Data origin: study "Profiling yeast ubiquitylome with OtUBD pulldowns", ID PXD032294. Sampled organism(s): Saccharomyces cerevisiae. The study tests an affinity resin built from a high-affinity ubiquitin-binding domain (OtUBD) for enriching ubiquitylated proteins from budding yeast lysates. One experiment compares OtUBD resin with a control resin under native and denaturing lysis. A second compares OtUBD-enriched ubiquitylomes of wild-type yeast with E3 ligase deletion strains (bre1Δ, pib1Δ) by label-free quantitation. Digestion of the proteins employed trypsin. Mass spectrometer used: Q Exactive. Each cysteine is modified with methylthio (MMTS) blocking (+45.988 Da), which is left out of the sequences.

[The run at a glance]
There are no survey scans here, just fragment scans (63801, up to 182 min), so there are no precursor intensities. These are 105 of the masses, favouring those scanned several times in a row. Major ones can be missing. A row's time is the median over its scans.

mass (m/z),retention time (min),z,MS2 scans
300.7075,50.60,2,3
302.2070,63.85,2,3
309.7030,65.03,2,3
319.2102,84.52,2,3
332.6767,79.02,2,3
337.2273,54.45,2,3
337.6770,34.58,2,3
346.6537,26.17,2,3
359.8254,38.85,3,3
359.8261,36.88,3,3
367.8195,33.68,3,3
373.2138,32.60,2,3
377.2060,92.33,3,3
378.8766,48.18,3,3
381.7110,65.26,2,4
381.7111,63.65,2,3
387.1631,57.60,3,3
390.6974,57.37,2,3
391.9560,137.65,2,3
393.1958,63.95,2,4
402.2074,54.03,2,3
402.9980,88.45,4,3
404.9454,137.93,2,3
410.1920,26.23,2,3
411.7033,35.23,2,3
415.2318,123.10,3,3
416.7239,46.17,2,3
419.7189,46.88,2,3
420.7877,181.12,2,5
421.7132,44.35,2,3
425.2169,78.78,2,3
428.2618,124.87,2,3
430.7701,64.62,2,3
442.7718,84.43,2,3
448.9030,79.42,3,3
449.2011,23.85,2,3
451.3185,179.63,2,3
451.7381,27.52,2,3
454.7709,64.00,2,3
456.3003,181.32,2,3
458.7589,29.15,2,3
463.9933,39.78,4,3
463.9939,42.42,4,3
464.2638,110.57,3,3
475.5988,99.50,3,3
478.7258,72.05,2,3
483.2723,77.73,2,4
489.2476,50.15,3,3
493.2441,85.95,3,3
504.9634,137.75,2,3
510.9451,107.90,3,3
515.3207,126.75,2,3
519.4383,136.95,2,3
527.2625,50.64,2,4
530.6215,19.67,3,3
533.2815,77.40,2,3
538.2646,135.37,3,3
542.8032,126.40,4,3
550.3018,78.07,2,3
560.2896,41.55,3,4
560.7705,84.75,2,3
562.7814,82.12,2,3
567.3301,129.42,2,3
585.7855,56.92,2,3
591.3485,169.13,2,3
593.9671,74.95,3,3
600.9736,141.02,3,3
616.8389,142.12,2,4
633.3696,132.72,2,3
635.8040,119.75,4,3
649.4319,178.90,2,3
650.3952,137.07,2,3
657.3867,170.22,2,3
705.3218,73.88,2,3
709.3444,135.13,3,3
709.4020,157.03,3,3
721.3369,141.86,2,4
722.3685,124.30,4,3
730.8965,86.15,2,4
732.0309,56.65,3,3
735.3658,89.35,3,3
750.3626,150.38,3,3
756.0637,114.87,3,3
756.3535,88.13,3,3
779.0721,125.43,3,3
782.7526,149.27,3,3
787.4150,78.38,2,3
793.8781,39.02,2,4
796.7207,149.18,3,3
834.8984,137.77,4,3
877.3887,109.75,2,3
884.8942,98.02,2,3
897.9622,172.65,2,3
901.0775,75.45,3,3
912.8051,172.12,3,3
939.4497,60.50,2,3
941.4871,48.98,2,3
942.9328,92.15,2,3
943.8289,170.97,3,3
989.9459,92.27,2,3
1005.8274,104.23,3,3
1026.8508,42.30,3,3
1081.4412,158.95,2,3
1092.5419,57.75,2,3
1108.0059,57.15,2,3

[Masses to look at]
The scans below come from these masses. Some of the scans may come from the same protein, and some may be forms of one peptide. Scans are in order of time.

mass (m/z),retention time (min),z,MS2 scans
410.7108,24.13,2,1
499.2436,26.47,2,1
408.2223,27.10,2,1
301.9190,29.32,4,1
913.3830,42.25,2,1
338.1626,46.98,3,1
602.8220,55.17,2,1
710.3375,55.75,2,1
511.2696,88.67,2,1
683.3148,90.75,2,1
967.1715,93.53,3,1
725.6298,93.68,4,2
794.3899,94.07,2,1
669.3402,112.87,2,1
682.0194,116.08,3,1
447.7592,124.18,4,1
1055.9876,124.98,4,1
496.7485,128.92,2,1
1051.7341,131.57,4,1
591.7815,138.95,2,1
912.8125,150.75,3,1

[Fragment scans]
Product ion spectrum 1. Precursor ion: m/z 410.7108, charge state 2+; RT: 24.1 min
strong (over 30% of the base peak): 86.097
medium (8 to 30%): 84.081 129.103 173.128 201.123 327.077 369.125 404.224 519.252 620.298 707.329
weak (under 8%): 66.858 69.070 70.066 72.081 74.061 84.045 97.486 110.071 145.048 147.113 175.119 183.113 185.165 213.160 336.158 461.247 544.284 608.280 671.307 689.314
Annotated peaks: 175.12 [y1]; 404.22 [y4]; 519.25 [y5]; 620.30 [y6]; 707.33 [y7]; 201.12 [b2]; 689.31 [y7-H2O]; 183.11 [b2-H2O]; 173.13 [a2]; 74.06 [imm T]; 86.10 [imm L/I]
Match: ISTDGATR, confident
Protein: RNA-binding protein MRN1 (MRN1, Q08925)

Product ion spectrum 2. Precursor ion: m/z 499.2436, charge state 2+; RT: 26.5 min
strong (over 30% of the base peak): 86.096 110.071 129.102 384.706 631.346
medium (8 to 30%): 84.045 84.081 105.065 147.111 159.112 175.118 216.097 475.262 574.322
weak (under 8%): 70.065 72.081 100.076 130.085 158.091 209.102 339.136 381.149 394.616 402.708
Annotated peaks: nothing assigned
Match: not identified

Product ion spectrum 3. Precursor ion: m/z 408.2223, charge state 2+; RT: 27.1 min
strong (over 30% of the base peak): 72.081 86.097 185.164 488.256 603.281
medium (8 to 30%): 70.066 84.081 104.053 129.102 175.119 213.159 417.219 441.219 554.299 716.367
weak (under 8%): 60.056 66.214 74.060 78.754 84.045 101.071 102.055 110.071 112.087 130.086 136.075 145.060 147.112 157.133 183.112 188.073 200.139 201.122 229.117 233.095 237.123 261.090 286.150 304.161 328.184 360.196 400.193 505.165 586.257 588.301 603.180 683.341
Annotated peaks: 175.12 [y1]; 360.20 [y3]; 417.22 [y4]; 488.26 [y5]; 603.28 [y6]; 716.37 [y7]; 213.16 [b2]; 328.18 [b3]; 286.15 [y2-NH3]; 400.19 [y4-NH3]; 586.26 [y6-NH3]; 185.16 [a2]; 201.12 [internal LD-CO]; 229.12 [internal LD]; 72.08 [imm V]; 84.05 [imm Q-NH3]; 86.10 [imm L/I]; 101.07 [imm Q]; 112.09 [imm R-NH3]
Match: VLDAGGQR, confident
Protein: Guanine nucleotide-binding protein alpha-1 subunit (GPA1, P08539)

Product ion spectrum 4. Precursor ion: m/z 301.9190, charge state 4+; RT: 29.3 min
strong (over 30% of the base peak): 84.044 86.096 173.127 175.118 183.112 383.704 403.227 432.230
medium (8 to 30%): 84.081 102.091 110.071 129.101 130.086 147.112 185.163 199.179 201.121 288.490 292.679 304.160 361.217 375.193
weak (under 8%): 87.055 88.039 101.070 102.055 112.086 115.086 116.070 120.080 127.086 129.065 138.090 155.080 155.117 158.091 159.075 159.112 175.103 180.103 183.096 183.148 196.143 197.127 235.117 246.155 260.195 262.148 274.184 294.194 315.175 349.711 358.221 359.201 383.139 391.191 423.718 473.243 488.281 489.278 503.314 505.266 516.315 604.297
Annotated peaks: 175.12 [y1]; 262.15 [y2]; 359.20 [y3]; 180.10 [y3++]; 473.24 [y4]; 315.18 [y5++]; 383.70 [y6++]; 432.23 [y7++]; 288.49 [y7+++]; 158.09 [y1-NH3]; 375.19 [y6-NH3++]; 423.72 [y7-NH3++]; 102.06 [a1]; 201.12 [a2]; 235.12 [internal PH]; 84.04 [imm E-H2O]; 86.10 [imm L/I]; 87.06 [imm N]; 110.07 [imm H]; 112.09 [imm R-NH3]
Match: EVIPHRNPSR, confident
Protein: Uncharacterized membrane protein TOS7 (TOS7, Q08157)

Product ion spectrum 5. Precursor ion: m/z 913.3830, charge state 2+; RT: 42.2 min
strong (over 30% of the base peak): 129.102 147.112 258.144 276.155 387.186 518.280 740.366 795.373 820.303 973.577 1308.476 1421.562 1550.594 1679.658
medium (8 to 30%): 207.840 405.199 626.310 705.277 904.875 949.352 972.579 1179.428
Annotated peaks: 147.11 [y1]; 276.16 [y2]; 405.20 [y3]; 518.28 [y4]; 705.28 [b7]; 820.30 [b8]; 949.35 [b9]; 1179.43 [b11]; 1308.48 [b12]; 1421.56 [b13]; 1550.59 [b14]; 1679.66 [b15]; 129.10 [y1-H2O]; 258.14 [y2-H2O]; 387.19 [y3-H2O]; 904.88 [precursor-NH3++]
Match: SSGSRDDDETEELEEK, confident
Protein: Uncharacterized membrane protein TOS7 (TOS7, Q08157)

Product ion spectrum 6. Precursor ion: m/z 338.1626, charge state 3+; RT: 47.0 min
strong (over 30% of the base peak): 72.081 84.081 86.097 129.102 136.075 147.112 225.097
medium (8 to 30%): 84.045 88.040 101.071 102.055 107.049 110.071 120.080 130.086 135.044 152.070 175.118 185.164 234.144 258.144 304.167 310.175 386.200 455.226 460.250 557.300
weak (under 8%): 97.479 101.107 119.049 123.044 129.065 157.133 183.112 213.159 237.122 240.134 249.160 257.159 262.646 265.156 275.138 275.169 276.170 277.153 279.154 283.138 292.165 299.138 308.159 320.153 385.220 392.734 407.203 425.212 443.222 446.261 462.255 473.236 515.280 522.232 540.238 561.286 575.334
Annotated peaks: 147.11 [y1]; 310.18 [y2]; 473.24 [y3]; 237.12 [y3++]; 225.10 [b2]; 425.21 [b4]; 540.24 [b5]; 129.10 [y1-H2O]; 130.09 [y1-NH3]; 292.17 [y2-H2O]; 455.23 [y3-H2O]; 407.20 [b4-H2O]; 522.23 [b5-H2O]; 84.08 [imm K-NH3]; 86.10 [imm L/I]; 88.04 [imm D]; 101.11 [imm K]; 110.07 [imm H]; 136.08 [imm Y]
Match: SHLSDYYK, confident
Protein: Lipid droplet-associated triacylglycerol lipase (YPR147C, Q06522)

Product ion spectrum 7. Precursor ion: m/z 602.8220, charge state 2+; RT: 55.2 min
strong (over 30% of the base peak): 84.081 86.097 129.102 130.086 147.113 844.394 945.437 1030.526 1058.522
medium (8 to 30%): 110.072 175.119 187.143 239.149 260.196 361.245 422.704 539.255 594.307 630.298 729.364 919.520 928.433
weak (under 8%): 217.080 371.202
Annotated peaks: 147.11 [y1]; 260.20 [y2]; 361.25 [y3]; 371.20 [b3]; 630.30 [b5]; 729.36 [b6]; 844.39 [b7]; 422.70 [b7++]; 945.44 [b8]; 1058.52 [b9]; 129.10 [y1-H2O]; 130.09 [y1-NH3]; 239.15 [b2-NH3]; 928.43 [b8-NH3]; 1030.53 [a9]; 594.31 [precursor-NH3++]; 217.08 [internal DT]; 84.08 [imm K-NH3]; 86.10 [imm L/I]
Match: VRDQMVDTLK, confident
Protein: 1-acyl-sn-glycerol-3-phosphate acyltransferase (SLC1, P33333)

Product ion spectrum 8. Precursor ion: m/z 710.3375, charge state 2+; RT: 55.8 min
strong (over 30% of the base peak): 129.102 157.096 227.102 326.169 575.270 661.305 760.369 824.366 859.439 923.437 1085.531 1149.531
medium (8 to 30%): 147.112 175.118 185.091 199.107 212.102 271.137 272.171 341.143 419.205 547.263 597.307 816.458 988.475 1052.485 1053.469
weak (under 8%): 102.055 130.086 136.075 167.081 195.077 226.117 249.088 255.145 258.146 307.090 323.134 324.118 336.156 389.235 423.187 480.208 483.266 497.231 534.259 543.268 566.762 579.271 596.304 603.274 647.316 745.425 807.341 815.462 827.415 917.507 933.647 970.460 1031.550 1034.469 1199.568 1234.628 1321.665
Annotated peaks: 175.12 [y1]; 272.17 [y2]; 419.21 [y3]; 547.26 [y4]; 661.31 [y5]; 824.37 [y6]; 923.44 [y7]; 1052.49 [y8]; 1149.53 [y9]; 575.27 [y9++]; 157.10 [b2]; 271.14 [b3]; 497.23 [b5]; 596.30 [b6]; 255.15 [y2-NH3]; 483.27 [y4-CH4SO]; 597.31 [y5-CH4SO]; 760.37 [y6-CH4SO]; 807.34 [y6-NH3]; 859.44 [y7-CH4SO]; 988.48 [y8-CH4SO]; 1034.47 [y8-H2O]; 1085.53 [y9-CH4SO]; 543.27 [y9-CH4SO++]; 1199.57 [y10-CH4SO]; 480.21 [b5-NH3]; 579.27 [b6-NH3]; 129.10 [a2]; 199.11 [internal PE-CO]; 212.10 [internal NP]; 227.10 [internal PE]; 323.13 [internal NPE-H2O]; 326.17 [internal PEV]; 341.14 [internal NPE]; 603.27 [internal PEVYN]; 102.06 [imm E]; 136.08 [imm Y]
Match: GVNPEVYNQM(+15.99)PR, confident
Protein: Uncharacterized membrane protein TOS7 (TOS7, Q08157)

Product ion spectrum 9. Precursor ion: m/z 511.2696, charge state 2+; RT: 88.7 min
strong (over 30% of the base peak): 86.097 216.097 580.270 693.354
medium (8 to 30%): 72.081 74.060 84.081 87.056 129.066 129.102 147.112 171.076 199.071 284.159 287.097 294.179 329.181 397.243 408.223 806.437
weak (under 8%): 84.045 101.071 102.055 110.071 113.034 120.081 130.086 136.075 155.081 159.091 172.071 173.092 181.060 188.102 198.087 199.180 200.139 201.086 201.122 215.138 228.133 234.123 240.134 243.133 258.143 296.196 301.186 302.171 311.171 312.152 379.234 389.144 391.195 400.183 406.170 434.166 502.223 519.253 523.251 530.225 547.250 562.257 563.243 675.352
Annotated peaks: 147.11 [y1]; 294.18 [y2]; 408.22 [y3]; 523.25 [y4]; 580.27 [y5]; 693.35 [y6]; 806.44 [y7]; 216.10 [b2]; 329.18 [b3]; 129.10 [y1-H2O]; 130.09 [y1-NH3]; 391.20 [y3-NH3]; 562.26 [y5-H2O]; 563.24 [y5-NH3]; 198.09 [b2-H2O]; 199.07 [b2-NH3]; 311.17 [b3-H2O]; 312.15 [b3-NH3]; 74.06 [a1]; 188.10 [a2]; 301.19 [a3]; 200.14 [internal NL-CO]; 228.13 [internal NL]; 287.10 [internal GDN]; 400.18 [internal LGDN]; 434.17 [internal GDNF]; 84.08 [imm K-NH3]; 86.10 [imm L/I]; 87.06 [imm N]; 120.08 [imm F]
Match: TNLLGDNFK, confident
Protein: Uncharacterized membrane protein TOS7 (TOS7, Q08157)

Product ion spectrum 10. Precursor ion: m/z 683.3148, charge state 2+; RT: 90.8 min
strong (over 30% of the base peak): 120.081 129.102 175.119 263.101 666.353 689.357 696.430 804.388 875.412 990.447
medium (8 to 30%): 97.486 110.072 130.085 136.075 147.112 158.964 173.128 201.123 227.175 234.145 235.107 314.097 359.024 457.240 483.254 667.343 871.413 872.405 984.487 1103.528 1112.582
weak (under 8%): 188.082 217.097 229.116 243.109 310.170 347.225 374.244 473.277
Annotated peaks: 175.12 [y1]; 473.28 [y4]; 689.36 [y6]; 804.39 [y7]; 875.41 [y8]; 990.45 [y9]; 1103.53 [y10]; 263.10 [b2]; 235.11 [a2]; 201.12 [internal DI-CO]; 229.12 [internal DI]; 120.08 [imm F]
Match: FDIDADSEANLR, confident
Protein: Uncharacterized membrane protein TOS7 (TOS7, Q08157)

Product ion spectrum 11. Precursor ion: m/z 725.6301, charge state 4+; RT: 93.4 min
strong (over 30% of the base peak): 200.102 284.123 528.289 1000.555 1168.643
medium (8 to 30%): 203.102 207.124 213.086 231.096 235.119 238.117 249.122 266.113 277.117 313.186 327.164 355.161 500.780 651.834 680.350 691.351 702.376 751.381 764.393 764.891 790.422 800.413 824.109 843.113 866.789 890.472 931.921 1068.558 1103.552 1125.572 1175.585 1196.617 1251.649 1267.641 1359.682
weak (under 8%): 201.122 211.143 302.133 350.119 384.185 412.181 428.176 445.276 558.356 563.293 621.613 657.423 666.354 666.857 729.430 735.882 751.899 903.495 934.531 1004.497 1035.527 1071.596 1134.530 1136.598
Annotated peaks: 528.29 [y4]; 691.35 [y5]; 790.42 [y6]; 903.50 [y7]; 1000.56 [y8]; 500.78 [y8++]; 1071.60 [y9]; 1168.64 [y10]; 824.11 [y22+++]; 843.11 [y23+++]; 866.79 [y24+++]; 890.47 [y25+++]; 231.10 [b2]; 302.13 [b3]; 213.09 [b2-H2O]; 284.12 [b3-H2O]; 355.16 [b4-H2O]; 412.18 [b5-H2O]; 203.10 [a2]; 200.10 [internal AAG]; 207.12 [internal PH-CO]; 211.14 [internal PL]; 235.12 [internal PH]
Match: ETAAGPANIRPYAGQPHPAPLVYPQQR, fairly confident
Protein: Uncharacterized membrane protein TOS7 (TOS7, Q08157)

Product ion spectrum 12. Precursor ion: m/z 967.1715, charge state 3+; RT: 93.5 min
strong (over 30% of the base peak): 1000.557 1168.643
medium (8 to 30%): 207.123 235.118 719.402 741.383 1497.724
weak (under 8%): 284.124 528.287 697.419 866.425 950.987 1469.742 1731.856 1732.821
The same neutral mass as scan 11, in a different charge state and at about the same time. The peaks in common include scan 11's y4, y8 and y10.
Annotated peaks: 528.29 [y4]; 1000.56 [y8]; 1168.64 [y10]; 1497.72 [b15]; 1731.86 [b17]; 866.43 [b17++]; 284.12 [b3-H2O]; 1469.74 [a15]; 207.12 [internal PH-CO]; 235.12 [internal PH]
Match: ETAAGPANIRPYAGQPHPAPLVYPQQR, tentative
Protein: Uncharacterized membrane protein TOS7 (TOS7, Q08157), if the peptide is right

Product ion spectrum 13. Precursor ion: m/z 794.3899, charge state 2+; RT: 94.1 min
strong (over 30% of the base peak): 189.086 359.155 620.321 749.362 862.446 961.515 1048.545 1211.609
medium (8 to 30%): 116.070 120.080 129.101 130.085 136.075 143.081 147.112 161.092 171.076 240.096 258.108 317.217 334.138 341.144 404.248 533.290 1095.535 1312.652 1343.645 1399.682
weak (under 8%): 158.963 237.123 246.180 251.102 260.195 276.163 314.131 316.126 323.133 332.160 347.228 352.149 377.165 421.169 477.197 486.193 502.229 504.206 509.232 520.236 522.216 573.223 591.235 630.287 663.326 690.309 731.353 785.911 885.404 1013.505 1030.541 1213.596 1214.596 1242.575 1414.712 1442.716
Annotated peaks: 147.11 [y1]; 260.20 [y2]; 317.22 [y3]; 404.25 [y4]; 533.29 [y5]; 620.32 [y6]; 749.36 [y7]; 862.45 [y8]; 961.52 [y9]; 1048.55 [y10]; 1211.61 [y11]; 1312.65 [y12]; 1399.68 [y13]; 189.09 [b2]; 377.17 [b4]; 129.10 [y1-H2O]; 130.09 [y1-NH3]; 731.35 [y7-H2O]; 1030.54 [y10-H2O]; 171.08 [b2-H2O]; 258.11 [b3-H2O]; 359.16 [b4-H2O]; 522.22 [b5-H2O]; 161.09 [a2]; 251.10 [internal YS]; 334.14 [internal STY-H2O]; 352.15 [internal STY]; 136.08 [imm Y]
Match: STSTYSVIESESGLK, confident
Protein: Uncharacterized membrane protein TOS7 (TOS7, Q08157)

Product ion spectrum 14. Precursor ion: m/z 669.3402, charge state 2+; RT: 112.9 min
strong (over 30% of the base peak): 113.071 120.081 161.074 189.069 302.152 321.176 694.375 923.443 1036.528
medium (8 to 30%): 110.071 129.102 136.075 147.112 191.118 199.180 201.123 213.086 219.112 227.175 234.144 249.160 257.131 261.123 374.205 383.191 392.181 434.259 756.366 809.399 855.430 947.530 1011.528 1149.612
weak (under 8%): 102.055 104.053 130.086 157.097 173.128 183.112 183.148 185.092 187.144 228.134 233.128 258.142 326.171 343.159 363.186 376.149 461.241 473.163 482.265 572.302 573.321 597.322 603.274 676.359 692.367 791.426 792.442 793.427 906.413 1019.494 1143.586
Annotated peaks: 147.11 [y1]; 234.14 [y2]; 321.18 [y3]; 434.26 [y4]; 597.32 [y5]; 694.38 [y6]; 809.40 [y7]; 923.44 [y8]; 1036.53 [y9]; 1149.61 [y10]; 189.07 [b2]; 302.15 [b3]; 129.10 [y1-H2O]; 130.09 [y1-NH3]; 676.36 [y6-H2O]; 906.41 [y8-NH3]; 1019.49 [y9-NH3]; 161.07 [a2]; 173.13 [internal LS-CO]; 183.11 [internal LS-H2O]; 185.09 [internal DP-CO]; 199.18 [internal LL-CO]; 201.12 [internal LS]; 213.09 [internal DP]; 227.18 [internal LL]; 228.13 [internal LN]; 233.13 [internal PY-CO]; 261.12 [internal PY]; 343.16 [internal LND]; 374.21 [internal PYL]; 376.15 [internal DPY]; 461.24 [internal PYLS]; 104.05 [imm M]; 136.08 [imm Y]
Match: GMLLNDPYLSSK, confident
Protein: Uncharacterized membrane protein TOS7 (TOS7, Q08157)

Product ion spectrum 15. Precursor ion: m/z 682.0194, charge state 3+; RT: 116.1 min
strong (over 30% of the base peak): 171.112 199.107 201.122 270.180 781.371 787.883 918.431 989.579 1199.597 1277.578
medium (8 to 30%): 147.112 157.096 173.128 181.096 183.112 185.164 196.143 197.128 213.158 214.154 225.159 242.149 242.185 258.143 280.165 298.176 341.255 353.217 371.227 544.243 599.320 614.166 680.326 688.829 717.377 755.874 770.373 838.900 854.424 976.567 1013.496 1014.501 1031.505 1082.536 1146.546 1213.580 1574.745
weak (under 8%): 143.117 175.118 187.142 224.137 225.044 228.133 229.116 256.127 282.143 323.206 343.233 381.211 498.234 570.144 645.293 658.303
Annotated peaks: 147.11 [y1]; 680.33 [y6]; 781.37 [y7]; 918.43 [y8]; 1031.51 [y9]; 1146.55 [y10]; 1277.58 [y11]; 688.83 [y12++]; 1574.75 [y14]; 787.88 [y14++]; 157.10 [b2]; 270.18 [b3]; 1013.50 [y9-H2O]; 1082.54 [y10-CH4SO]; 1213.58 [y11-CH4SO]; 755.87 [y14-CH4SO++]; 717.38 [b14-H2O++]; 242.19 [a3]; 280.17 [internal VTP-H2O]; 298.18 [internal VTP]; 371.23 [internal GLVT]; 544.24 [internal PTVMD]
Match: VGLVTPTVMDIHTSEM(+15.99)GIK, fairly confident
Protein: Lipid droplet-associated triacylglycerol lipase (YPR147C, Q06522)

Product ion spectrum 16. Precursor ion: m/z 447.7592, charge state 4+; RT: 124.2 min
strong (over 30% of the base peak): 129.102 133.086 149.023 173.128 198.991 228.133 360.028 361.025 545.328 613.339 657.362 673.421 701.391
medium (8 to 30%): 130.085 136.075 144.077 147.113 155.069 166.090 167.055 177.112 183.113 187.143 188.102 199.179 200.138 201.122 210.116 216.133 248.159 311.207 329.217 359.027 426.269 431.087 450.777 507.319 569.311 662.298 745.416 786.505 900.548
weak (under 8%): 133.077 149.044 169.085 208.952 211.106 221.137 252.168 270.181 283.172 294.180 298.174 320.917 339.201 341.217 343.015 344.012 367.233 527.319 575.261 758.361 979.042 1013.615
Annotated peaks: 147.11 [y1]; 248.16 [y2]; 545.33 [y5]; 673.42 [y6]; 786.51 [y7]; 900.55 [y8]; 450.78 [y8++]; 507.32 [y9++]; 216.13 [b2]; 329.22 [b3]; 426.27 [b4]; 575.26 [b5]; 662.30 [b6]; 129.10 [y1-H2O]; 130.09 [y1-NH3]; 527.32 [y5-H2O]; 311.21 [b3-H2O]; 758.36 [b7-NH3]; 613.34 [b11-H2O++]; 298.17 [internal PTV]; 341.22 [internal ILN]
Match: SKLPCSILNIKPTVTK, confident
Protein: Lipid droplet-associated triacylglycerol lipase (YPR147C, Q06522)

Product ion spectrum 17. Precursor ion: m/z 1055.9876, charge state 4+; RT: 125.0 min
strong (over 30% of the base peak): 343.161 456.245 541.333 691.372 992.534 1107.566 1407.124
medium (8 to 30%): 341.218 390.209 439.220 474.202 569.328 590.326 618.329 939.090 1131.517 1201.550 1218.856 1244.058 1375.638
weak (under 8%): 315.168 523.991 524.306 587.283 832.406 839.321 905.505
Annotated peaks: 390.21 [y3]; 590.33 [y5]; 691.37 [y6]; 905.51 [y8]; 992.53 [y9]; 1107.57 [y10]; 618.33 [y11++]; 1407.12 [y25++]; 341.22 [b3]; 456.25 [b4]; 569.33 [b5]; 439.22 [b4-NH3]; 541.33 [a5]; 315.17 [internal INS]; 343.16 [internal LND]; 474.20 [internal NDIM]
Match: LLNDIMETSFNEPNDSHINSM(+15.99)SSYNDKDSTLTSISQR as its M+1 isotope, leaning
Protein: Uncharacterized membrane protein TOS7 (TOS7, Q08157), if the peptide is right

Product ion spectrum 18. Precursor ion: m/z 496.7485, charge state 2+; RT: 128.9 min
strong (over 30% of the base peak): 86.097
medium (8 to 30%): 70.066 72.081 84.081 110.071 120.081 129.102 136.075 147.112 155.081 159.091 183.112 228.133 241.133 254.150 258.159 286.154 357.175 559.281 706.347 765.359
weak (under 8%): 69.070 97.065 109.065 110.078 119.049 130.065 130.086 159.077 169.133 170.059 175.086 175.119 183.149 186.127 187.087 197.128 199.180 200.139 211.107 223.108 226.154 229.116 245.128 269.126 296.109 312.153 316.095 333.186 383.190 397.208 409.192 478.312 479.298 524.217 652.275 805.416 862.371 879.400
Annotated peaks: 147.11 [y1]; 296.11 [y2]; 409.19 [y3]; 524.22 [y4]; 652.28 [y5]; 765.36 [y6]; 879.40 [y7]; 228.13 [b2]; 129.10 [y1-H2O]; 130.09 [y1-NH3]; 862.37 [y7-NH3]; 211.11 [b2-NH3]; 200.14 [a2]; 357.18 [internal LQD]; 84.08 [imm K-NH3]; 86.10 [imm L/I]
Match: INLQDICK, confident
Protein: Guanine nucleotide-binding protein alpha-1 subunit (GPA1, P08539)

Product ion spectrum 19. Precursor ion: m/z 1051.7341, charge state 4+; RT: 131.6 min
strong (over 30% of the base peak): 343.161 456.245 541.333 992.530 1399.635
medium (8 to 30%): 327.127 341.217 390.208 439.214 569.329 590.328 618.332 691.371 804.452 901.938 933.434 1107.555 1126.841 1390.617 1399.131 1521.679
Annotated peaks: 390.21 [y3]; 590.33 [y5]; 691.37 [y6]; 804.45 [y7]; 992.53 [y9]; 1107.56 [y10]; 618.33 [y11++]; 1399.13 [y25++]; 341.22 [b3]; 456.25 [b4]; 569.33 [b5]; 439.21 [b4-NH3]; 1390.62 [b12-NH3]; 541.33 [a5]; 327.13 [internal PND]; 343.16 [internal LND]; 1399.64 [y25++ 13C]
Match: LLNDIMETSFNEPNDSHINSMSSYNDKDSTLTSISQR, fairly confident
Protein: Uncharacterized membrane protein TOS7 (TOS7, Q08157)

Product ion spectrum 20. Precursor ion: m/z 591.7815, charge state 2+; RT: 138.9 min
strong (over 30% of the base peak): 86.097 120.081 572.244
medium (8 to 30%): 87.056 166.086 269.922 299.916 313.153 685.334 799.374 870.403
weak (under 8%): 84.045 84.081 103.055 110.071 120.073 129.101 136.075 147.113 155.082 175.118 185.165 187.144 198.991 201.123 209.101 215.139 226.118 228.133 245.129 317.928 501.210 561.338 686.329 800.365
Annotated peaks: 166.09 [y1]; 313.15 [y2]; 209.10 [b2]; 501.21 [b4]; 572.24 [b5]; 685.33 [b6]; 799.37 [b7]; 870.40 [b8]; 228.13 [internal IN]; 84.05 [imm E-H2O]; 86.10 [imm L/I]; 87.06 [imm N]; 110.07 [imm H]; 120.08 [imm F]; 136.08 [imm Y]
Match: HAEYAINAFF, confident
Protein: Lipid droplet-associated triacylglycerol lipase (YPR147C, Q06522)

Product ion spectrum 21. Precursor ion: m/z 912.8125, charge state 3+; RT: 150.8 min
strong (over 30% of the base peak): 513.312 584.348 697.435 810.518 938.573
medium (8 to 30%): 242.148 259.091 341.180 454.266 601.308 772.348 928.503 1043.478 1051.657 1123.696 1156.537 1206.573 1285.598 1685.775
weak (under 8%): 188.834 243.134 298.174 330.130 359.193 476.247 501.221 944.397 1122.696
Annotated peaks: 513.31 [y5]; 584.35 [y6]; 697.44 [y7]; 810.52 [y8]; 938.57 [y9]; 1051.66 [y10]; 1122.70 [y11]; 944.40 [b9]; 1043.48 [b10]; 1156.54 [b11]; 1285.60 [b12]; 772.35 [b14++]; 1685.78 [b16]; 242.15 [internal IQ]; 243.13 [internal LE]; 259.09 [internal EE]; 330.13 [internal EEA]; 501.22 [internal LEEE]; 1123.70 [y11 13C]
Match: KNTGEANNDVLEEEAAIQLIAPGIAR, fairly confident
Protein: Dol-P-Glc:Glc(2)Man(9)GlcNAc(2)-PP-Dol alpha-1,2-glucosyltransferase (DIE2, P50076)

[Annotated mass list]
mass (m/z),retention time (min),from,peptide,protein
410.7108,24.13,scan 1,ISTDGATR,MRN1
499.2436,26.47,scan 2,not assigned,-
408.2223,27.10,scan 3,VLDAGGQR,GPA1
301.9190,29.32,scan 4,EVIPHRNPSR,TOS7
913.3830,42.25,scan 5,SSGSRDDDETEELEEK,TOS7
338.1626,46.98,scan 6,SHLSDYYK,YPR147C
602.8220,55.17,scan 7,VRDQMVDTLK,SLC1
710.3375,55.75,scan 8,GVNPEVYNQM(+15.99)PR,TOS7
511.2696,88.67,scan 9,TNLLGDNFK,TOS7
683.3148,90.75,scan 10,FDIDADSEANLR,TOS7
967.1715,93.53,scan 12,ETAAGPANIRPYAGQPHPAPLVYPQQR (uncertain),"TOS7, if the peptide is right"
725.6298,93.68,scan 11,ETAAGPANIRPYAGQPHPAPLVYPQQR,TOS7
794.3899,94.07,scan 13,STSTYSVIESESGLK,TOS7
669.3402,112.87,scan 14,GMLLNDPYLSSK,TOS7
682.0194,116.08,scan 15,VGLVTPTVMDIHTSEM(+15.99)GIK,YPR147C
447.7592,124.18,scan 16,SKLPCSILNIKPTVTK,YPR147C
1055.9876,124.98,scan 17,LLNDIMETSFNEPNDSHINSM(+15.99)SSYNDKDSTLTSISQR as its M+1 isotope (uncertain),"TOS7, if the peptide is right"
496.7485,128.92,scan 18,INLQDICK,GPA1
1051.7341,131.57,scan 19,LLNDIMETSFNEPNDSHINSMSSYNDKDSTLTSISQR,TOS7
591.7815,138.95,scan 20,HAEYAINAFF,YPR147C
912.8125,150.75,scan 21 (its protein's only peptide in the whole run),KNTGEANNDVLEEEAAIQLIAPGIAR,DIE2 (rests on one peptide)

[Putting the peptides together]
- Scans 3 and 18: 2 peptides of Guanine nucleotide-binding protein alpha-1 subunit (GPA1, P08539). These scans cover residues 202-209 and 317-324 of its 472 residues.
- Scans 4, 5, 8, 9, 10, 11, 13, 14 and 19: 9 peptides of Uncharacterized membrane protein TOS7 (TOS7, Q08157). These scans cover residues 187-214, 218-229, 234-242, 306-320 and 366-451 of its 551 residues. Scans 12 and 17 may belong here too.
- Scans 6, 15, 16 and 20: 4 peptides of Lipid droplet-associated triacylglycerol lipase (YPR147C, Q06522). These scans cover residues 9-24, 131-149, 264-271 and 295-304 of its 304 residues.